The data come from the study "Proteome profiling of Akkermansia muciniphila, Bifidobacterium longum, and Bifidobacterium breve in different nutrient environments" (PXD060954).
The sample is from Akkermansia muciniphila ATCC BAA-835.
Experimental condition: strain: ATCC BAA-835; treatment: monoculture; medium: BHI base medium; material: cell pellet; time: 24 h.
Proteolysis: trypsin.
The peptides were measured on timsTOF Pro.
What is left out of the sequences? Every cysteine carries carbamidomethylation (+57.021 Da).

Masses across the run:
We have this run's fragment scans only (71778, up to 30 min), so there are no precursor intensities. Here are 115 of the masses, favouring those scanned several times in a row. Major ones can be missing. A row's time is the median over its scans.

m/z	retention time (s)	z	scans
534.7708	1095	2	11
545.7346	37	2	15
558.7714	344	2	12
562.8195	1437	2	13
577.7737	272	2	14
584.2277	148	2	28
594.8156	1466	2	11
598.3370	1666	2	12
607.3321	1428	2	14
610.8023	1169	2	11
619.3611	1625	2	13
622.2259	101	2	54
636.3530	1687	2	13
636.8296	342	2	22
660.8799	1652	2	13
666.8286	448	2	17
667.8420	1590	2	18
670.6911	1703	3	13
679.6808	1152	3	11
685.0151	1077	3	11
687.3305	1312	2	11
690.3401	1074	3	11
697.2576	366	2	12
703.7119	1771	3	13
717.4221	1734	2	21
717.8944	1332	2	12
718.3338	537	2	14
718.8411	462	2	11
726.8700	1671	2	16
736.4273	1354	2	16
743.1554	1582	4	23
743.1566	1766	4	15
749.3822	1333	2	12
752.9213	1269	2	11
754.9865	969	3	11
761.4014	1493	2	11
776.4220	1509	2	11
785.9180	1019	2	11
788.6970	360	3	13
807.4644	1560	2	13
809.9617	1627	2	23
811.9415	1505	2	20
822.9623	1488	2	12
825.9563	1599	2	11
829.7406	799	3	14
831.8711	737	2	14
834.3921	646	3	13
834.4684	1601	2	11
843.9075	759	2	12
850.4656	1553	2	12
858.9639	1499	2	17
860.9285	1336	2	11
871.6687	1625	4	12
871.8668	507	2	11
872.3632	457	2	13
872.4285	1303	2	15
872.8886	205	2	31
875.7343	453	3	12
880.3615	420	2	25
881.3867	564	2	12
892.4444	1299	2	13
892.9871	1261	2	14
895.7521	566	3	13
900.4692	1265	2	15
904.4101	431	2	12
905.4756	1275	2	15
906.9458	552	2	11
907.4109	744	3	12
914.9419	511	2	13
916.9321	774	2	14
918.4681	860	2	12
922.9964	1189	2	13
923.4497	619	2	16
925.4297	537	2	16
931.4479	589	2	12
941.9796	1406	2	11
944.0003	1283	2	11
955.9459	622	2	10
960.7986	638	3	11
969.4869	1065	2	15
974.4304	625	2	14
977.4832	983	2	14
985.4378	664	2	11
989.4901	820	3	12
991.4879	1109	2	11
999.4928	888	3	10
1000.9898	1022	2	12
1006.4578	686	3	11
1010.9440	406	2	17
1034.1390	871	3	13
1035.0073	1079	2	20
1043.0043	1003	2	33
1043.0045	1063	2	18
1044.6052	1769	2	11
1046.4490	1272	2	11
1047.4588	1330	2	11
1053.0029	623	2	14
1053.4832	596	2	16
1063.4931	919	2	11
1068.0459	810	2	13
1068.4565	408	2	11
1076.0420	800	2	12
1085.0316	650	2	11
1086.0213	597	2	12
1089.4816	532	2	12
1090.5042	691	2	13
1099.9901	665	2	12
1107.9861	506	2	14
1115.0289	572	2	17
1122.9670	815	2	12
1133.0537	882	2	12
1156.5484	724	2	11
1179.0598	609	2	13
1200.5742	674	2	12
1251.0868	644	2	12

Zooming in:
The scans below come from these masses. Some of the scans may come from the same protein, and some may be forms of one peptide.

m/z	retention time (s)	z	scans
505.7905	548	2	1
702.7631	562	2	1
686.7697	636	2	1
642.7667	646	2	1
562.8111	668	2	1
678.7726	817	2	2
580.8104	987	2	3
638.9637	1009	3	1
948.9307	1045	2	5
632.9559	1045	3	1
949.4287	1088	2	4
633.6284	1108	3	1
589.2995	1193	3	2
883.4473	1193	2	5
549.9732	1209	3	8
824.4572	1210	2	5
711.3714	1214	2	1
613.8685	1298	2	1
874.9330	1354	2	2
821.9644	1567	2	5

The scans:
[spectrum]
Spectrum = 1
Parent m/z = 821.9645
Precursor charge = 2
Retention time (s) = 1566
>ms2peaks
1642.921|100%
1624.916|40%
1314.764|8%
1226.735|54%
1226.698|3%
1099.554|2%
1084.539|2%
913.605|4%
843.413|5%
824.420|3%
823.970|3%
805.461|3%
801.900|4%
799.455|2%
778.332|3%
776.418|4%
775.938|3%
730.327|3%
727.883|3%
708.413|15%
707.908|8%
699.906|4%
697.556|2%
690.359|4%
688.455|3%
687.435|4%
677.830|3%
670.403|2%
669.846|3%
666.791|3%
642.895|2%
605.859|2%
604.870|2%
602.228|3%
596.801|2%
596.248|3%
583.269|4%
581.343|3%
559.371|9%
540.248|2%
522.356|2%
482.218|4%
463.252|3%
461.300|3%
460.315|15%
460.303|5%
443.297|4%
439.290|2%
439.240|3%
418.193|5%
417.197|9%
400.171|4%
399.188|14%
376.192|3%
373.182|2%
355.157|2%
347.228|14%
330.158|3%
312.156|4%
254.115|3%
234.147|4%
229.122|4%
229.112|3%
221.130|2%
Labelled peaks: y2 at 234.147, y3 at 347.228, y4 at 460.315, y5 at 559.371, y6 at 687.435, y8 at 913.605, y11 at 1226.735, y13++ at 707.908, b2 at 229.122, b4 at 417.197, b7 at 730.327, b8 at 843.413, b10 at 1084.539, y6-NH3 at 670.403, y11-H2O++ at 604.870, b3-H2O at 312.156, b4-H2O at 399.188, b6-H2O at 583.269, precursor at 1642.921
Putative peptide: VETSPSEIIQVLISK [99%]
Source protein: Pyruvate, phosphate dikinase (Amuc_1974, B2UNS1)

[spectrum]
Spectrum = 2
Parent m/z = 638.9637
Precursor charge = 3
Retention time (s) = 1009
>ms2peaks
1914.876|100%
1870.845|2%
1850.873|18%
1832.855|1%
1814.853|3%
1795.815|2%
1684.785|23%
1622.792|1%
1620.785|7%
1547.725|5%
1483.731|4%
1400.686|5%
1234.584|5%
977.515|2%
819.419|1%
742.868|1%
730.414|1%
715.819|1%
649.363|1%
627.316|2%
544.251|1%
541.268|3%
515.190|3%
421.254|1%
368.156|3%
Labelled peaks: y3 at 421.254, y5 at 649.363, y8 at 977.515, y10++ at 627.316, y11 at 1400.686, y12 at 1547.725, y13 at 1684.785, b3 at 368.156, b4 at 515.190, y12-CH4SO at 1483.731, y13-CH4SO at 1620.785, y14-H2O at 1795.815, precursor at 1914.876
Putative peptide: TEHM[Oxidation]FFEGDRIDFVR [99%]
Source protein: Pyruvate, phosphate dikinase (Amuc_1974, B2UNS1)

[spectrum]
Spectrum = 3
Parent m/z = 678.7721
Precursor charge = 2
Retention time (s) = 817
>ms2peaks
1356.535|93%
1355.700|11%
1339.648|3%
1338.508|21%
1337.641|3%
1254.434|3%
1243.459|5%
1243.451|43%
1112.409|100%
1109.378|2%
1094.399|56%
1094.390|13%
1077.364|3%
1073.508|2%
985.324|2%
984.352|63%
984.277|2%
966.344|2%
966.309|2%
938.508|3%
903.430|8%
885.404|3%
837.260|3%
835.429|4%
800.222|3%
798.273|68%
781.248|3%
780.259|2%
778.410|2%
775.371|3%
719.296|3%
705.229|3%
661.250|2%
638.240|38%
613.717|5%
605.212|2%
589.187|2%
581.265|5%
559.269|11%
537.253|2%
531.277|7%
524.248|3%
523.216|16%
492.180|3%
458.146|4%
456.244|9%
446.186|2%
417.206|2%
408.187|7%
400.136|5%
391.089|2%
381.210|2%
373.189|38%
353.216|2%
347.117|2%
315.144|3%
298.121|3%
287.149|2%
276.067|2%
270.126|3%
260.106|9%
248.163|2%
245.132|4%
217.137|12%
Labelled peaks: y2 at 248.163, y3 at 408.187, y4 at 523.216, y5 at 638.240, y6 at 798.273, y7 at 984.352, y8 at 1112.409, y9 at 1243.451, b2 at 245.132, b3 at 373.189, b4 at 559.269, b5 at 719.296, b8 at 1109.378, y6-H2O at 780.259, y6-NH3 at 781.248, y7-H2O at 966.344, y8-H2O at 1094.399, y9-NH3++ at 613.717, a2 at 217.137, a4 at 531.277, precursor at 1356.535, int. MQ at 260.106, int. QW-CO at 287.149, int. QW at 315.144, int. WC at 347.117, int. CDD at 391.089, int. MQW at 446.186
Putative peptide: LMQWCDDCTK [99%]
Source protein: Pyruvate, phosphate dikinase (Amuc_1974, B2UNS1)

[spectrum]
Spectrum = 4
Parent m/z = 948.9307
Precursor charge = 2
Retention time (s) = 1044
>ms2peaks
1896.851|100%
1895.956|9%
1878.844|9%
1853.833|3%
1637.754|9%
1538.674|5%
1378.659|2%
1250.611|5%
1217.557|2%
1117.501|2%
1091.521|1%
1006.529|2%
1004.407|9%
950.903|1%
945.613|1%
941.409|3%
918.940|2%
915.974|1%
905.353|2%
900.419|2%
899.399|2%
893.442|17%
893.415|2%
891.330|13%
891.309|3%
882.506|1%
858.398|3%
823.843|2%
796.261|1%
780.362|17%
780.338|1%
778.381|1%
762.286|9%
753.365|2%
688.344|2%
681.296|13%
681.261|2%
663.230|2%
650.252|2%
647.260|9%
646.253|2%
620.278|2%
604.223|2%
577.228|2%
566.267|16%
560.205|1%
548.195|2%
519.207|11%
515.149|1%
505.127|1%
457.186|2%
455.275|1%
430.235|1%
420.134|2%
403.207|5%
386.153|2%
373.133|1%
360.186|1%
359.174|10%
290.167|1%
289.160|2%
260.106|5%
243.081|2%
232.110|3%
Labelled peaks: y2 at 289.160, y3 at 403.207, y4 at 566.267, y5 at 681.296, y6 at 780.362, y7 at 893.442, y8 at 1006.529, y10 at 1250.611, y12 at 1378.659, y13 at 1538.674, y14 at 1637.754, y15++ at 899.399, b2 at 260.106, b3 at 359.174, b4 at 519.207, b6 at 647.260, b7 at 762.286, b8 at 891.330, b9 at 1004.407, b10 at 1117.501, a2 at 232.110, precursor at 1896.851, int. GADE at 373.133, int. CVC at 420.134
Putative peptide: VCVCGADEIIVDYNNR [99%]
Source protein: Pyruvate, phosphate dikinase (Amuc_1974, B2UNS1)

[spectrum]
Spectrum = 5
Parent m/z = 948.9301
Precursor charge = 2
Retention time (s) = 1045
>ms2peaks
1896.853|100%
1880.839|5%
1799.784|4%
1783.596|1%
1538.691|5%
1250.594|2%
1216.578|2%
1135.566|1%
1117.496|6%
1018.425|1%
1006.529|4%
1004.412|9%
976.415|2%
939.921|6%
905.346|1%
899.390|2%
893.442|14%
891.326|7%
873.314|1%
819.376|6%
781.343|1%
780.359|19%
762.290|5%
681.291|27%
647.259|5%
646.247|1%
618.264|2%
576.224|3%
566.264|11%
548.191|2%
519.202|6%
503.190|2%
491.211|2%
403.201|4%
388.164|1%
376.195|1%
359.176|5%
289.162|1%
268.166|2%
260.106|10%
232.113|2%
The same precursor as scan 4 and at about the same time. The peaks in common include scan 4's y4, y5, y6, y7, y8, y10, y13 and y15++.
Labelled peaks: y2 at 289.162, y3 at 403.201, y4 at 566.264, y5 at 681.291, y6 at 780.359, y7 at 893.442, y8 at 1006.529, y9 at 1135.566, y10 at 1250.594, y13 at 1538.691, y14++ at 819.376, y15++ at 899.390, b2 at 260.106, b3 at 359.176, b4 at 519.202, b5 at 576.224, b6 at 647.259, b7 at 762.290, b8 at 891.326, b9 at 1004.412, b10 at 1117.496, b11 at 1216.578, b8-H2O at 873.314, a2 at 232.113, a4 at 491.211, a9 at 976.415, precursor-H2O++ at 939.921, precursor at 1896.853, int. VCGA at 388.164
Putative peptide: VCVCGADEIIVDYNNR [99%]
Source protein: Pyruvate, phosphate dikinase (Amuc_1974, B2UNS1)

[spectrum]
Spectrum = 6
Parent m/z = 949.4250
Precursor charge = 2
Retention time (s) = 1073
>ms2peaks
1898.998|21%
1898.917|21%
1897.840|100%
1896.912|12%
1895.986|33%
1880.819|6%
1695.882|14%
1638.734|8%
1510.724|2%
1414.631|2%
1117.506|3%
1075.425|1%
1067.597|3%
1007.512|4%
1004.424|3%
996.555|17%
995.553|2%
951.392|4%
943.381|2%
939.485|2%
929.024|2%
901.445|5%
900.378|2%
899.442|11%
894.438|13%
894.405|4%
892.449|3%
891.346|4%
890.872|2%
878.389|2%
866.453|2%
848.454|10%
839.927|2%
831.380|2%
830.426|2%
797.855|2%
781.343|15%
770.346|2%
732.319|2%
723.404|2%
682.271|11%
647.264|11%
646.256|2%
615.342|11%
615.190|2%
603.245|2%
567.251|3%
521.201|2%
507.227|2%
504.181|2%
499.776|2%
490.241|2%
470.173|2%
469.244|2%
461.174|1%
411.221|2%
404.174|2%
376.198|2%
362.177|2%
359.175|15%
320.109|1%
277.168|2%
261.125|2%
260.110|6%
Relative to scan 4, the neutral mass is about 0.99 Da heavier. Shared peaks include scan 4's b2, b3, b6, b8, b9 and b10. Shifted by that mass: that scan's y4 to 567.251, y5 to 682.271, y6 to 781.343, y7 to 894.438, y8 to 1007.512.
Labelled peaks: y4 at 567.251, y5 at 682.271, y6 at 781.343, y7 at 894.438, y8 at 1007.512, y13++ at 770.346, y14 at 1638.734, b2 at 260.110, b3 at 359.175, b6 at 647.264, b8 at 891.346, b9 at 1004.424, b10 at 1117.506, y15-H2O++ at 890.872, precursor at 1897.840
Putative peptide: VCVCGADEIIVDYNN[Deamidated]R [60%]; alternatively VCVCGADEIIVDYN[Deamidated]NR [35%]
Source protein: Pyruvate, phosphate dikinase (Amuc_1974, B2UNS1)

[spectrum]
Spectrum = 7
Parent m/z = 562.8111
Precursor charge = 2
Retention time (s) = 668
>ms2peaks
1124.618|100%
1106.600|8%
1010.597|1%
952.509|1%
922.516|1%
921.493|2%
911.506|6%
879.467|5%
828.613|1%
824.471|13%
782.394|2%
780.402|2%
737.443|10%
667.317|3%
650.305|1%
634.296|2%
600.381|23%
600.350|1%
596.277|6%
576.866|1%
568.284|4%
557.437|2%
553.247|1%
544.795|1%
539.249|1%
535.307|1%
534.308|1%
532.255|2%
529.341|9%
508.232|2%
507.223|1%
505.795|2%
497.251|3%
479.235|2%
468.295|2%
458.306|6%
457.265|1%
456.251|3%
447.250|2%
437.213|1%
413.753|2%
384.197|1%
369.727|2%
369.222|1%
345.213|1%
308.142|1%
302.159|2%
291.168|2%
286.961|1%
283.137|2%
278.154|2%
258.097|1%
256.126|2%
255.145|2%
Labelled peaks: y4 at 458.306, y5 at 529.341, y6 at 600.381, y7 at 737.443, y7++ at 369.222, y8 at 824.471, y9 at 911.506, y9++ at 456.251, y10++ at 505.795, y11++ at 534.308, b7 at 596.277, b8 at 667.317, b9 at 780.402, b10 at 879.467, y9-H2O++ at 447.250, b4-H2O at 283.137, b6-H2O at 507.223, a7 at 568.284, precursor at 1124.618
Putative peptide: GGVSSHAALVAR [99%]
Source protein: Pyruvate, phosphate dikinase (Amuc_1974, B2UNS1)

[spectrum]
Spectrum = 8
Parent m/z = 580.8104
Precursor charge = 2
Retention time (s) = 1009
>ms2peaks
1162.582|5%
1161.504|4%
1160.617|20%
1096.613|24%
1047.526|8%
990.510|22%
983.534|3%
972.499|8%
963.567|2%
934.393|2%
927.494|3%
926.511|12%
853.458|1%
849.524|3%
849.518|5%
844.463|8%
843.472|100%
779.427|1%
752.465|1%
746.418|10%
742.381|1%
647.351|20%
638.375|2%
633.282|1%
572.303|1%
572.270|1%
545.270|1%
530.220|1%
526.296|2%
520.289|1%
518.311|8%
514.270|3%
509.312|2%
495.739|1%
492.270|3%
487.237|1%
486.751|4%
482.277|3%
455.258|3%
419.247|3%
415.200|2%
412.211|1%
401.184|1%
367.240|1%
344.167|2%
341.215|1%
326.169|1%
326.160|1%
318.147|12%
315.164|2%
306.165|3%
Labelled peaks: y2 at 306.165, y3 at 419.247, y4 at 518.311, y5 at 647.351, y6 at 746.418, y7 at 843.472, y8 at 990.510, y9 at 1047.526, b3 at 318.147, b4 at 415.200, b5 at 514.270, b7 at 742.381, y8-CH4SO at 926.511, y8-H2O at 972.499, y8-H2O++ at 486.751, y8-NH3++ at 487.237, y9-CH4SO at 983.534, precursor-NH3++ at 572.303, precursor at 1160.617, int. PVE at 326.169, int. GM[Oxidation]PV at 401.184
Putative peptide: IGM[Oxidation]PVEVIMR [99%]
Source protein: Pyruvate, phosphate dikinase (Amuc_1974, B2UNS1)

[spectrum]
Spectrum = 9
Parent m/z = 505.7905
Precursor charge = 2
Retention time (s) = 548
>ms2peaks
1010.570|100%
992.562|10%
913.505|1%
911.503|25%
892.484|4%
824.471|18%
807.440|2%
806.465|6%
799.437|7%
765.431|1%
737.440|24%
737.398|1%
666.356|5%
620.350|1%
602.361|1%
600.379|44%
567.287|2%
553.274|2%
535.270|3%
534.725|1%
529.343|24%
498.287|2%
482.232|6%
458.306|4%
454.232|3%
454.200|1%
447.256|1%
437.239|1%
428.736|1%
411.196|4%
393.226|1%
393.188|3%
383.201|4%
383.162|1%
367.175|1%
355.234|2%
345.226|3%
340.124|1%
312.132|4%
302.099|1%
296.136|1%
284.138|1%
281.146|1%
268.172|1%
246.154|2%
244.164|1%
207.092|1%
Compared with scan 7, this peptide measures about 114.04 Da lighter. Shared peaks include that scan's y4, y5, y6, y7, y8 and y9. Shifted by that mass: scan 7's b7 to 482.232 (b5 here), b8 to 553.274 (b6 here), b9 to 666.356 (b7 here), b10 to 765.431 (b8 here).
Labelled peaks: y2 at 246.154, y3 at 345.226, y4 at 458.306, y5 at 529.343, y6 at 600.379, y7 at 737.440, y8 at 824.471, y9 at 911.503, b4 at 411.196, b5 at 482.232, b6 at 553.274, b7 at 666.356, b8 at 765.431, y8-H2O at 806.465, y8-NH3 at 807.440, y9-H2O++ at 447.256, b4-H2O at 393.188, b6-H2O at 535.270, a4 at 383.201, precursor at 1010.570, int. SHA at 296.136, int. AALV at 355.234, int. HAAL at 393.226
Putative peptide: VSSHAALVAR [99%]
Source protein: Pyruvate, phosphate dikinase (Amuc_1974, B2UNS1)

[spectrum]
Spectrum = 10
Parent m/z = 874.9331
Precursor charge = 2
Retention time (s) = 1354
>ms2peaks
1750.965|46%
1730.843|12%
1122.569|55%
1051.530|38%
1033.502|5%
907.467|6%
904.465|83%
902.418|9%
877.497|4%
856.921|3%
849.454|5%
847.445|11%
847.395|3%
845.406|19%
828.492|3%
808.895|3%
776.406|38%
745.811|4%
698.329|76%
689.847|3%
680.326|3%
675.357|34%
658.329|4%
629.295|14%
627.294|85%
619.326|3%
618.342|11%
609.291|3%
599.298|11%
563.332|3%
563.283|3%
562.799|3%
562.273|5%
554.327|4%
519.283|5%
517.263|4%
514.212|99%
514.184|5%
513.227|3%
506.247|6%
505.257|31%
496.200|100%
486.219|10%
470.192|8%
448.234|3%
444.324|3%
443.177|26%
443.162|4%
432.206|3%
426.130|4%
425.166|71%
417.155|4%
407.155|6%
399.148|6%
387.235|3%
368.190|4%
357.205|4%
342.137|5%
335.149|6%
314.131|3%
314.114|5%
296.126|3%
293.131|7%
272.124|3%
Labelled peaks: y2 at 335.149, y3 at 448.234, y4 at 505.257, y5 at 618.342, y6 at 675.357, y7 at 776.406, y8 at 847.445, y9 at 904.465, y10 at 1051.530, y11 at 1122.569, b4 at 443.177, b5 at 514.212, b6 at 627.294, b7 at 698.329, b8 at 845.406, b9 at 902.418, y6-NH3 at 658.329, y10-H2O++ at 517.263, b4-H2O at 425.166, b5-H2O at 496.200, b6-H2O at 609.291, b7-H2O at 680.326, a3 at 314.131, a5 at 486.219, a6 at 599.298
Putative peptide: [Gln->pyro-Glu]-QTETAIAFGATGIGLCR [99%]
Source protein: Pyruvate, phosphate dikinase (Amuc_1974, B2UNS1)

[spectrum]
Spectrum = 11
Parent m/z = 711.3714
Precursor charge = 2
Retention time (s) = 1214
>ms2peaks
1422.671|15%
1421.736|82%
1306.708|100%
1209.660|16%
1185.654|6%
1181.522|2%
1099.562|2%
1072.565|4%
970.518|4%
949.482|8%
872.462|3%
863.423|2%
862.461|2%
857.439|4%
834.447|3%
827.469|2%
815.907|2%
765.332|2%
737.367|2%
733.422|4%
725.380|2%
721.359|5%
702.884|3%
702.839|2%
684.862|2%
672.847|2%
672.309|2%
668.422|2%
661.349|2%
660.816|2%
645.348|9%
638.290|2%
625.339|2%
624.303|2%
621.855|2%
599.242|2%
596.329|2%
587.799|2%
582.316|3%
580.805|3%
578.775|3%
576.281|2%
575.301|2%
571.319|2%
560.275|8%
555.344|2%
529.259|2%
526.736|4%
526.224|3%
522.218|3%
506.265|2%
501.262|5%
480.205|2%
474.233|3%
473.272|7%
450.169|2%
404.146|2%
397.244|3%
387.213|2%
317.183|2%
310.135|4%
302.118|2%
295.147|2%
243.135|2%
Labelled peaks: y4 at 473.272, y6 at 733.422, y7 at 862.461, y10 at 1209.660, y11 at 1306.708, b3 at 310.135, b5 at 560.275, b8 at 949.482, b10++ at 587.799, y10-H2O++ at 596.329, y11-NH3++ at 645.348, precursor at 1421.736
Putative peptide: DPPLHEFLPQTK [95%]
Source protein: Pyruvate, phosphate dikinase (Amuc_1974, B2UNS1)

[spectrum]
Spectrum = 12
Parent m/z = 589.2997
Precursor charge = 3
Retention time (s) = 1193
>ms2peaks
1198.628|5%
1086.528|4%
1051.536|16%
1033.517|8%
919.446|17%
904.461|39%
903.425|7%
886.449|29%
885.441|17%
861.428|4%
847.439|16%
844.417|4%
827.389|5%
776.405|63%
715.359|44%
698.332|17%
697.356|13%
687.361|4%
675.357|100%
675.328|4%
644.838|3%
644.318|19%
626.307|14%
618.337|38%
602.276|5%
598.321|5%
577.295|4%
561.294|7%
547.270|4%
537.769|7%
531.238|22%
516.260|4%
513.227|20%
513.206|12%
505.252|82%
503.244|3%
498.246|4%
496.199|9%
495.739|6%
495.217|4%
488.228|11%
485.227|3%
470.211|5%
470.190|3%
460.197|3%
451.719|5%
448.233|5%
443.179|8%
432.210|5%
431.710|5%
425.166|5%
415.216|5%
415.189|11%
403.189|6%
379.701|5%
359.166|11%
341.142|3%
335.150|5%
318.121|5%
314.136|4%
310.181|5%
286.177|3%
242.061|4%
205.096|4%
Relative to scan 10, the neutral mass is about 17.03 Da heavier. Recurring here: scan 10's y3, y4, y5, y6, y7, y8, y9 and y10. Moved by the same mass: scan 10's b4 to 460.197, b5 to 531.238, b6 to 644.318, b7 to 715.359, b9 to 919.446.
Labelled peaks: y2 at 335.150, y3 at 448.233, y4 at 505.252, y5 at 618.337, y6 at 675.357, y7 at 776.405, y8 at 847.439, y9 at 904.461, y10 at 1051.536, b4 at 460.197, b5 at 531.238, b6 at 644.318, b7 at 715.359, b9 at 919.446, y2-NH3 at 318.121, y4-NH3 at 488.228, y7-H2O++ at 379.701, y8-H2O++ at 415.216, y9-H2O at 886.449, y10-H2O at 1033.517, y13-H2O++ at 644.838, b3-H2O at 341.142, b4-NH3 at 443.179, b5-H2O at 513.227, b6-H2O at 626.307, b7-NH3 at 698.332, b8-H2O at 844.417, a5 at 503.244, a7 at 687.361, int. FG at 205.096, int. TAI at 286.177
Putative peptide: QTETAIAFGATGIGLCR [99%]
Source protein: Pyruvate, phosphate dikinase (Amuc_1974, B2UNS1)

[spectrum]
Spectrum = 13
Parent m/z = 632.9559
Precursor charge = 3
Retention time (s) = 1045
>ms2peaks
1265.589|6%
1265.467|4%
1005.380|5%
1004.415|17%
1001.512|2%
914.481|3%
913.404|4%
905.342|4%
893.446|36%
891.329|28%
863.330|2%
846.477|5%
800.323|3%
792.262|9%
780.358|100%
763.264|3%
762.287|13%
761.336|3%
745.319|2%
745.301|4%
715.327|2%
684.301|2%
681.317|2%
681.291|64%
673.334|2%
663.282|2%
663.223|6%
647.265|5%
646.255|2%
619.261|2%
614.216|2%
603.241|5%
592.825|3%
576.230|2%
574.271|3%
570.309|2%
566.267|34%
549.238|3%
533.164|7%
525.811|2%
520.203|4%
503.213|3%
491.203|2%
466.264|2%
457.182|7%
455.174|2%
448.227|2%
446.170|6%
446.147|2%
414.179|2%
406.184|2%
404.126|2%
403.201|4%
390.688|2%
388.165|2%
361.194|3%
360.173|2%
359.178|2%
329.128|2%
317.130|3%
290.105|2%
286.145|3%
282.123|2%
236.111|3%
The same neutral mass as scan 5, in a different charge state and at about the same time. Recurring here: that scan's b7, b8, b9, y3, y4, y5, y6 and y7.
Labelled peaks: y3 at 403.201, y4 at 566.267, y5 at 681.291, y6 at 780.358, y6++ at 390.688, y7 at 893.446, b3 at 359.178, b5 at 576.230, b6 at 647.265, b7 at 762.287, b8 at 891.329, b9 at 1004.415, y4-NH3 at 549.238, y5-H2O at 663.282, y12-NH3++ at 681.317, y13-NH3++ at 761.336, int. VCG at 317.130, int. VCGA at 388.165
Putative peptide: VCVCGADEIIVDYNNR [99%]
Source protein: Pyruvate, phosphate dikinase (Amuc_1974, B2UNS1)

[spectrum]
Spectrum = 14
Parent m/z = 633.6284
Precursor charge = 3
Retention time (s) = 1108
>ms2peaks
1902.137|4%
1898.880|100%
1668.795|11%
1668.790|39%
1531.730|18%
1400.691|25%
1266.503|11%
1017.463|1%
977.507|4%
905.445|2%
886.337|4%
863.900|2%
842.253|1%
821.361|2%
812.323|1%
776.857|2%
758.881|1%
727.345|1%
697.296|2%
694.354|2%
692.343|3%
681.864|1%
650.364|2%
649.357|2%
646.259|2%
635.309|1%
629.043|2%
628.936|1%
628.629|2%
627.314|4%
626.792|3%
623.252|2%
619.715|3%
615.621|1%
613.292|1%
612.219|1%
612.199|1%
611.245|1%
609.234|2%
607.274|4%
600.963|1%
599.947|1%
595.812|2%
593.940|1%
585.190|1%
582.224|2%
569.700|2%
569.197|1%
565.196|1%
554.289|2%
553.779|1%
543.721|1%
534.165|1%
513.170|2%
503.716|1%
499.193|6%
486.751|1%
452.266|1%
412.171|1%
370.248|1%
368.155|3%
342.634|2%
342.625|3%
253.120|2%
Against scan 2, the neutral mass is about 16.01 Da lighter. Recurring here: scan 2's b3, y5, y8, y10++ and y11. Shifted by that mass: that scan's b4 to 499.193, y12 to 1531.730, y13 to 1668.795.
Labelled peaks: y5 at 649.357, y8 at 977.507, y9++ at 553.779, y10++ at 627.314, y11 at 1400.691, y12 at 1531.730, y13 at 1668.795, y14+++ at 599.947, b3 at 368.155, b4 at 499.193, b5 at 646.259, y11-NH3++ at 692.343, precursor at 1898.880
Putative peptide: TEHMFFEGDRIDFVR [99%]
Source protein: Pyruvate, phosphate dikinase (Amuc_1974, B2UNS1)

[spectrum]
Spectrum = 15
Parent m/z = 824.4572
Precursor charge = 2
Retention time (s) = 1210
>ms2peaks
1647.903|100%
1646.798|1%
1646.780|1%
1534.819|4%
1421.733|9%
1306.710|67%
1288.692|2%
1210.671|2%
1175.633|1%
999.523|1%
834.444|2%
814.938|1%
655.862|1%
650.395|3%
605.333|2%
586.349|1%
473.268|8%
Against scan 11, the neutral mass is about 226.17 Da heavier. The peaks in common include scan 11's y4 and y11. Shifted by that mass: that scan's b8 to 1175.633 (b10 here).
Labelled peaks: y4 at 473.268, y5 at 586.349, y8 at 999.523, y10++ at 605.333, y11 at 1306.710, y12 at 1421.733, y13 at 1534.819, b10 at 1175.633, y11-H2O at 1288.692, precursor at 1647.903
Putative peptide: LLDPPLHEFLPQTK [99%]
Source protein: Pyruvate, phosphate dikinase (Amuc_1974, B2UNS1)

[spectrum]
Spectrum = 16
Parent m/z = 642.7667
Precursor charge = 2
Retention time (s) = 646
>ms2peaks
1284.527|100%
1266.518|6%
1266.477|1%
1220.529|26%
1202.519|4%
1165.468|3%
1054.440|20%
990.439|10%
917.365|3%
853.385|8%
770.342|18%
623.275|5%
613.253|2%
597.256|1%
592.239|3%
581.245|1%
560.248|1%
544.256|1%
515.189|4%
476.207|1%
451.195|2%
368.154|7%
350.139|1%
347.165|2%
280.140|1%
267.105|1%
Compared with scan 2, the neutral mass is about 630.35 Da lighter. Shared peaks include scan 2's b3 and b4. Moved by the same mass: that scan's y8 to 347.165 (y3 here), y11 to 770.342 (y6 here), y13 to 1054.440 (y8 here).
Labelled peaks: y3 at 347.165, y4 at 476.207, y5 at 623.275, y6 at 770.342, y8 at 1054.440, y9++ at 592.239, b3 at 368.154, b4 at 515.189, y8-CH4SO at 990.439, y9-H2O at 1165.468, b3-H2O at 350.139, precursor at 1284.527
Putative peptide: TEHM[Oxidation]FFEGDR [99%]
Source protein: Pyruvate, phosphate dikinase (Amuc_1974, B2UNS1)

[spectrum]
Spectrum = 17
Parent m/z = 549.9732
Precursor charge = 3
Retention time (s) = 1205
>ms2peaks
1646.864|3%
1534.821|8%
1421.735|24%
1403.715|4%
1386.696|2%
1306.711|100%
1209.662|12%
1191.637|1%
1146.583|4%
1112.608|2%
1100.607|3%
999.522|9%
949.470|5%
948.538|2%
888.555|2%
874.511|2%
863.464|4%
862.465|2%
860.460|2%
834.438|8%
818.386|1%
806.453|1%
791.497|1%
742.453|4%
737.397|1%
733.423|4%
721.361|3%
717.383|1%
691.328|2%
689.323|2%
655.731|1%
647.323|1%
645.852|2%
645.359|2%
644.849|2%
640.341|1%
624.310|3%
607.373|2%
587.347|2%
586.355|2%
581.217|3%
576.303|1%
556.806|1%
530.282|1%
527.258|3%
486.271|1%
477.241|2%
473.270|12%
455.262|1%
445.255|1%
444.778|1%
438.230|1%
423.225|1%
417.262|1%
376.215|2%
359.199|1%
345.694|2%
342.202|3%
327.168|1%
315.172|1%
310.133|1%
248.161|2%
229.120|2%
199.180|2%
The same neutral mass as scan 15, in a different charge state and at about the same time. Recurring here: that scan's y4, y5, y8, y11, y12 and y13.
Labelled peaks: y2 at 248.161, y3 at 376.215, y4 at 473.270, y5 at 586.355, y6 at 733.423, y7 at 862.465, y8 at 999.522, y9 at 1112.608, y9++ at 556.806, y10 at 1209.662, y11 at 1306.711, y12 at 1421.735, y13 at 1534.821, b3 at 342.202, y4-H2O at 455.262, y7-NH3++ at 423.225, y11-H2O++ at 644.849, y12-H2O at 1403.715, a2 at 199.180, int. PQT at 327.168, int. PPLH at 445.255, int. PLHE at 477.241, int. FLPQ at 486.271, int. LHEF at 527.258, int. PLHEF at 624.310, int. PPLHEF at 721.361, int. PLHEFL at 737.397
Putative peptide: LLDPPLHEFLPQTK [99%]
Source protein: Pyruvate, phosphate dikinase (Amuc_1974, B2UNS1)

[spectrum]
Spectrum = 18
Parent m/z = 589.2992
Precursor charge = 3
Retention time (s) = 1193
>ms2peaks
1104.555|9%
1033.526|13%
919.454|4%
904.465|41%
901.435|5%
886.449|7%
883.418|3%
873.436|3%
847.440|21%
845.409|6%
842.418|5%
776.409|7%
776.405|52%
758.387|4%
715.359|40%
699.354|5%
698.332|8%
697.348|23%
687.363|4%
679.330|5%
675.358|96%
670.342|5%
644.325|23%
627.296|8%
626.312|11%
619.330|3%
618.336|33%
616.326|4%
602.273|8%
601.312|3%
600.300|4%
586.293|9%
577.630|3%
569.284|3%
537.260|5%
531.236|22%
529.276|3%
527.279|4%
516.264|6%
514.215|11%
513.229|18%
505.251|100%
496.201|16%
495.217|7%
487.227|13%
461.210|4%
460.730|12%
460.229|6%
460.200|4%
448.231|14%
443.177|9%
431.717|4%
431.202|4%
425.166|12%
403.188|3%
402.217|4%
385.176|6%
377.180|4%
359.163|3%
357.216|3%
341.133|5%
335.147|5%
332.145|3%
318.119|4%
The same precursor as scan 12 and at about the same time. Shared peaks include scan 12's y2, y3, y4, y5, y6, y7, y8 and y9.
Labelled peaks: y2 at 335.147, y3 at 448.231, y4 at 505.251, y5 at 618.336, y6 at 675.358, y7 at 776.409, y8 at 847.440, y9 at 904.465, b4 at 460.200, b5 at 531.236, b6 at 644.325, b7 at 715.359, b9 at 919.454, y2-NH3 at 318.119, y3-NH3 at 431.202, y5-NH3 at 601.312, y7-H2O at 758.387, y9-H2O at 886.449, y10-H2O at 1033.526, y11-H2O at 1104.555, b4-NH3 at 443.177, b5-H2O at 513.229, b5-NH3 at 514.215, b6-H2O at 626.312, b6-NH3 at 627.296, b7-H2O at 697.348, b7-NH3 at 698.332, b8-NH3 at 845.409, b9-H2O at 901.435, a6 at 616.326, a7 at 687.363, int. TET at 332.145, int. FGAT at 377.180
Putative peptide: QTETAIAFGATGIGLCR [99%]
Source protein: Pyruvate, phosphate dikinase (Amuc_1974, B2UNS1)

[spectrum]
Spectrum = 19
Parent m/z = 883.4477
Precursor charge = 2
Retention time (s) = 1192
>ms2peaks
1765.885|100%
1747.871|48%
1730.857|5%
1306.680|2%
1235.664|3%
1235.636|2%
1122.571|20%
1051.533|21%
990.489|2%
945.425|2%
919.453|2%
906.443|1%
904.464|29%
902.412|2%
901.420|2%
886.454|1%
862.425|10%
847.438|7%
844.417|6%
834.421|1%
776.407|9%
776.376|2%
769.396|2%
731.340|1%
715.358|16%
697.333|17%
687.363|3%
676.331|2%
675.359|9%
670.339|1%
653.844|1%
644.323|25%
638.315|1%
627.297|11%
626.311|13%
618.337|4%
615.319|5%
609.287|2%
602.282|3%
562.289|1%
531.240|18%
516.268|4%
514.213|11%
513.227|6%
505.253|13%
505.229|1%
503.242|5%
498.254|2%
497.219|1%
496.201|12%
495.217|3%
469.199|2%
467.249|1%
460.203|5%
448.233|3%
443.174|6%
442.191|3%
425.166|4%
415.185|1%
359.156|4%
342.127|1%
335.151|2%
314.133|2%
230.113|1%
Same neutral mass as scan 12, at another charge and at about the same time. Recurring here: scan 12's y3, y4, y5, y6, y7, y8, y9 and y10.
Labelled peaks: y2 at 335.151, y3 at 448.233, y4 at 505.253, y5 at 618.337, y6 at 675.359, y7 at 776.407, y8 at 847.438, y9 at 904.464, y10 at 1051.533, y11 at 1122.571, y12 at 1235.664, y13 at 1306.680, y13++ at 653.844, b2 at 230.113, b3 at 359.156, b4 at 460.203, b5 at 531.240, b6 at 644.323, b7 at 715.358, b8 at 862.425, b9 at 919.453, b10 at 990.489, y9-H2O at 886.454, b3-NH3 at 342.127, b4-H2O at 442.191, b4-NH3 at 443.174, b5-H2O at 513.227, b5-NH3 at 514.213, b6-H2O at 626.311, b6-NH3 at 627.297, b8-H2O at 844.417, a5 at 503.242, a7 at 687.363, precursor at 1765.885
Putative peptide: QTETAIAFGATGIGLCR [99%]
Source protein: Pyruvate, phosphate dikinase (Amuc_1974, B2UNS1)

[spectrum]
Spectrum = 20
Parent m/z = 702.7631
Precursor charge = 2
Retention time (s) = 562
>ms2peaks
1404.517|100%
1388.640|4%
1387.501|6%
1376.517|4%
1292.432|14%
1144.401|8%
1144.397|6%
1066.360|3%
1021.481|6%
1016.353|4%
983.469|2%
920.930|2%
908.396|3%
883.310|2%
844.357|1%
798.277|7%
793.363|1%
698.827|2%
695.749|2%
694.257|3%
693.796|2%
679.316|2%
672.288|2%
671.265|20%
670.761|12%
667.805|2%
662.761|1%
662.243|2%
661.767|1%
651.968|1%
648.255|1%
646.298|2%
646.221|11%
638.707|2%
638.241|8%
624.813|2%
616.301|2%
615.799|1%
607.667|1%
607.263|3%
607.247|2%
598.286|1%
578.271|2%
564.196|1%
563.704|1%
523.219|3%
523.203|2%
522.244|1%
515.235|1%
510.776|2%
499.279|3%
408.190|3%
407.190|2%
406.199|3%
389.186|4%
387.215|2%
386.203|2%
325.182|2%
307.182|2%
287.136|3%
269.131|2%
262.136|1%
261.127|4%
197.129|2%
Against scan 3, this peptide measures about 47.98 Da heavier. The peaks in common include scan 3's y3, y4, y5 and y6. Shifted by that mass: scan 3's b4 to 607.247.
Labelled peaks: y3 at 408.190, y4 at 523.219, y5 at 638.241, y6 at 798.277, y7 at 1016.353, y8 at 1144.401, y9++ at 646.221, b2 at 261.127, b3 at 389.186, b4 at 607.247, y8-H2O++ at 563.704, y8-NH3++ at 564.196, b2-CH4SO at 197.129, precursor-CH4SO++ at 670.761, precursor-NH3++ at 694.257, precursor at 1404.517, precursor-CH4SO++ isotope at 671.265
Putative peptide: LM[Oxidation]QW[Dioxidation]CDDCTK [90%]
Source protein: Pyruvate, phosphate dikinase (Amuc_1974, B2UNS1)

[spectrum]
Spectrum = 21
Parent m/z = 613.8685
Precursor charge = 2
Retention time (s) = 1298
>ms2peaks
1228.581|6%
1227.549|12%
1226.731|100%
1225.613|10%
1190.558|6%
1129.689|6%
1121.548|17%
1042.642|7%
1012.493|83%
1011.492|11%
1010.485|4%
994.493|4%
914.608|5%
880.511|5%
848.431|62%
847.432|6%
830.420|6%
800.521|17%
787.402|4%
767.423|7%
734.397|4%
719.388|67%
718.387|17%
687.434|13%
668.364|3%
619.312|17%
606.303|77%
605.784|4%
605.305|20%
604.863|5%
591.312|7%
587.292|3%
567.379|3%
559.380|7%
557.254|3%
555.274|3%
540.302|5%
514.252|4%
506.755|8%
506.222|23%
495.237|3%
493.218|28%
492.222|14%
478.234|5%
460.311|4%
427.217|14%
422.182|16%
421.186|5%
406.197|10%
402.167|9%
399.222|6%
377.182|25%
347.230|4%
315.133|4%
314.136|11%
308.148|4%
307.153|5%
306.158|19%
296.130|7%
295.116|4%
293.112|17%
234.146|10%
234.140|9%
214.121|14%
Relative to scan 1, this peptide measures about 416.19 Da lighter. Shared peaks include scan 1's y2, y3, y4, y5 and y6. Moved by the same mass: scan 1's b7 to 314.136 (b3 here), b8 to 427.217 (b4 here).
Labelled peaks: y2 at 234.146, y3 at 347.230, y4 at 460.311, y5 at 559.380, y6 at 687.434, y7 at 800.521, y9 at 1042.642, y10 at 1129.689, b3 at 314.136, b4 at 427.217, b5 at 540.302, b6 at 668.364, b7 at 767.423, b8 at 880.511, b3-H2O at 296.130, a4 at 399.222, precursor-H2O++ at 604.863, precursor at 1226.731
Putative peptide: PSEIIQVLISK [90%]
Source protein: Pyruvate, phosphate dikinase (Amuc_1974, B2UNS1)

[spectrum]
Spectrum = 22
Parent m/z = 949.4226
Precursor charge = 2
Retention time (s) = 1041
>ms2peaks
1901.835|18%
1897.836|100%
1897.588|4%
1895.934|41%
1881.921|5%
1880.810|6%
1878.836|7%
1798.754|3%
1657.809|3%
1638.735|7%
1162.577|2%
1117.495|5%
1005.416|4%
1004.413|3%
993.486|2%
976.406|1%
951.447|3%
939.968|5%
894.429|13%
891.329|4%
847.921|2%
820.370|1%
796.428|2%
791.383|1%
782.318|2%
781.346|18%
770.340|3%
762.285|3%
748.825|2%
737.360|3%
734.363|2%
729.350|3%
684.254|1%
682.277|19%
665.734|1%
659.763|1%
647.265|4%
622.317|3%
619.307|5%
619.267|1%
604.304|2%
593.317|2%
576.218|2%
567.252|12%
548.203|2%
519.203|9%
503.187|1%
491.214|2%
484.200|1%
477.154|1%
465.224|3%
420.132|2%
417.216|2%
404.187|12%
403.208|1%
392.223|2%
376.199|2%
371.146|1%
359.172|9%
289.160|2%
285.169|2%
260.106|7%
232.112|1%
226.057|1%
Against scan 4, this peptide measures about 0.98 Da heavier. Shared peaks include scan 4's b3, b4, b6, b7, b8, b9, b10 and y2. Moved by the same mass: scan 4's y3 to 404.187, y4 to 567.252, y5 to 682.277, y6 to 781.346, y7 to 894.429.
Labelled peaks: y2 at 289.160, y3 at 404.187, y4 at 567.252, y5 at 682.277, y6 at 781.346, y7 at 894.429, y13++ at 770.340, y14 at 1638.735, y15 at 1798.754, b2 at 260.106, b3 at 359.172, b4 at 519.203, b5 at 576.218, b6 at 647.265, b7 at 762.285, b8 at 891.329, b9 at 1004.413, b10 at 1117.495, a2 at 232.112, a6 at 619.267, precursor at 1897.836, int. CVC at 420.132, int. CVCG at 477.154, b9 isotope at 1005.416
Putative peptide: VCVCGADEIIVDYN[Deamidated]NR [90%]; alternatively VCVCGADEIIVDYNN[Deamidated]R [5%]
Source protein: Pyruvate, phosphate dikinase (Amuc_1974, B2UNS1)

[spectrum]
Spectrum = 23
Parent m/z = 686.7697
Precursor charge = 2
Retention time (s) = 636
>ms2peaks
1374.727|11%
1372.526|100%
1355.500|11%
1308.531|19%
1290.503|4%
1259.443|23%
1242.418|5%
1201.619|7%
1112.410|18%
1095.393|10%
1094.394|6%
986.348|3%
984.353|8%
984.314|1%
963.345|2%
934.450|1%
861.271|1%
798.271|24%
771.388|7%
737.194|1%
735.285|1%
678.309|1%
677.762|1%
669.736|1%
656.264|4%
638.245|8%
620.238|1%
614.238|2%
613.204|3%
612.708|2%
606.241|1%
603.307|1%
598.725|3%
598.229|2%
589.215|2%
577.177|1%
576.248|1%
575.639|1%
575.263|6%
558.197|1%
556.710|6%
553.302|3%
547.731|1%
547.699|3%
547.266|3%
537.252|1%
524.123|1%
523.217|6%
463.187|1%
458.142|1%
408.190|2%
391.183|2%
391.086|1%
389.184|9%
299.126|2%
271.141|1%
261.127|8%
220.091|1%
Against scan 3, this peptide measures about 16.00 Da heavier. Recurring here: scan 3's y3, y4, y5, y6, y7 and y8. Shifted by that mass: that scan's b2 to 261.127, b3 to 389.184, b4 to 575.263, y9 to 1259.443.
Labelled peaks: y3 at 408.190, y4 at 523.217, y5 at 638.245, y6 at 798.271, y7 at 984.353, y8 at 1112.410, y8++ at 556.710, y9 at 1259.443, b2 at 261.127, b3 at 389.184, b4 at 575.263, y5-H2O at 620.238, y8-H2O at 1094.394, y8-NH3 at 1095.393, y8-H2O++ at 547.699, y9-NH3 at 1242.418, a4 at 547.266, precursor-H2O++ at 677.762, precursor at 1372.526
Putative peptide: LM[Oxidation]QWCDDCTK [99%]
Source protein: Pyruvate, phosphate dikinase (Amuc_1974, B2UNS1)

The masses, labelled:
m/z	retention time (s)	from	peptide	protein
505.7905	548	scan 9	VSSHAALVAR	Pyruvate, phosphate dikinase (B2UNS1)
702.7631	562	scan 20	LM[Oxidation]QW[Dioxidation]CDDCTK	Pyruvate, phosphate dikinase (B2UNS1)
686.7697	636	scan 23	LM[Oxidation]QWCDDCTK	Pyruvate, phosphate dikinase (B2UNS1)
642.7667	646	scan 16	TEHM[Oxidation]FFEGDR	Pyruvate, phosphate dikinase (B2UNS1)
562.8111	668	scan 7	GGVSSHAALVAR	Pyruvate, phosphate dikinase (B2UNS1)
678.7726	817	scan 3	LMQWCDDCTK	Pyruvate, phosphate dikinase (B2UNS1)
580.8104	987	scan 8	IGM[Oxidation]PVEVIMR	Pyruvate, phosphate dikinase (B2UNS1)
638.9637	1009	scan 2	TEHM[Oxidation]FFEGDRIDFVR	Pyruvate, phosphate dikinase (B2UNS1)
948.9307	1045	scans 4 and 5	VCVCGADEIIVDYNNR	Pyruvate, phosphate dikinase (B2UNS1)
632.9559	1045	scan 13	VCVCGADEIIVDYNNR	Pyruvate, phosphate dikinase (B2UNS1)
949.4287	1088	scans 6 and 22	VCVCGADEIIVDYN[Deamidated]NR (site uncertain)	Pyruvate, phosphate dikinase (B2UNS1)
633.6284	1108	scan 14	TEHMFFEGDRIDFVR	Pyruvate, phosphate dikinase (B2UNS1)
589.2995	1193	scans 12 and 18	QTETAIAFGATGIGLCR	Pyruvate, phosphate dikinase (B2UNS1)
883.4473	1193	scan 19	QTETAIAFGATGIGLCR	Pyruvate, phosphate dikinase (B2UNS1)
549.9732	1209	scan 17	LLDPPLHEFLPQTK	Pyruvate, phosphate dikinase (B2UNS1)
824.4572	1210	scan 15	LLDPPLHEFLPQTK	Pyruvate, phosphate dikinase (B2UNS1)
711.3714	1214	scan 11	DPPLHEFLPQTK	Pyruvate, phosphate dikinase (B2UNS1)
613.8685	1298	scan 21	PSEIIQVLISK	Pyruvate, phosphate dikinase (B2UNS1)
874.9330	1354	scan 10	[Gln->pyro-Glu]-QTETAIAFGATGIGLCR	Pyruvate, phosphate dikinase (B2UNS1)
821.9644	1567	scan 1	VETSPSEIIQVLISK	Pyruvate, phosphate dikinase (B2UNS1)

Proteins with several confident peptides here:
- Scans 1, 2, 3, 4, 5, 6, 7, 8, 9, 10, 11, 12, 13, 14, 15, 16, 17, 18, 19, 20, 21, 22 and 23: 12 peptides of Pyruvate, phosphate dikinase (Amuc_1974, B2UNS1). These scans cover residues 474-485, 490-505, 534-548, 564-573, 585-616, 658-671 and 681-690 of its 914 residues.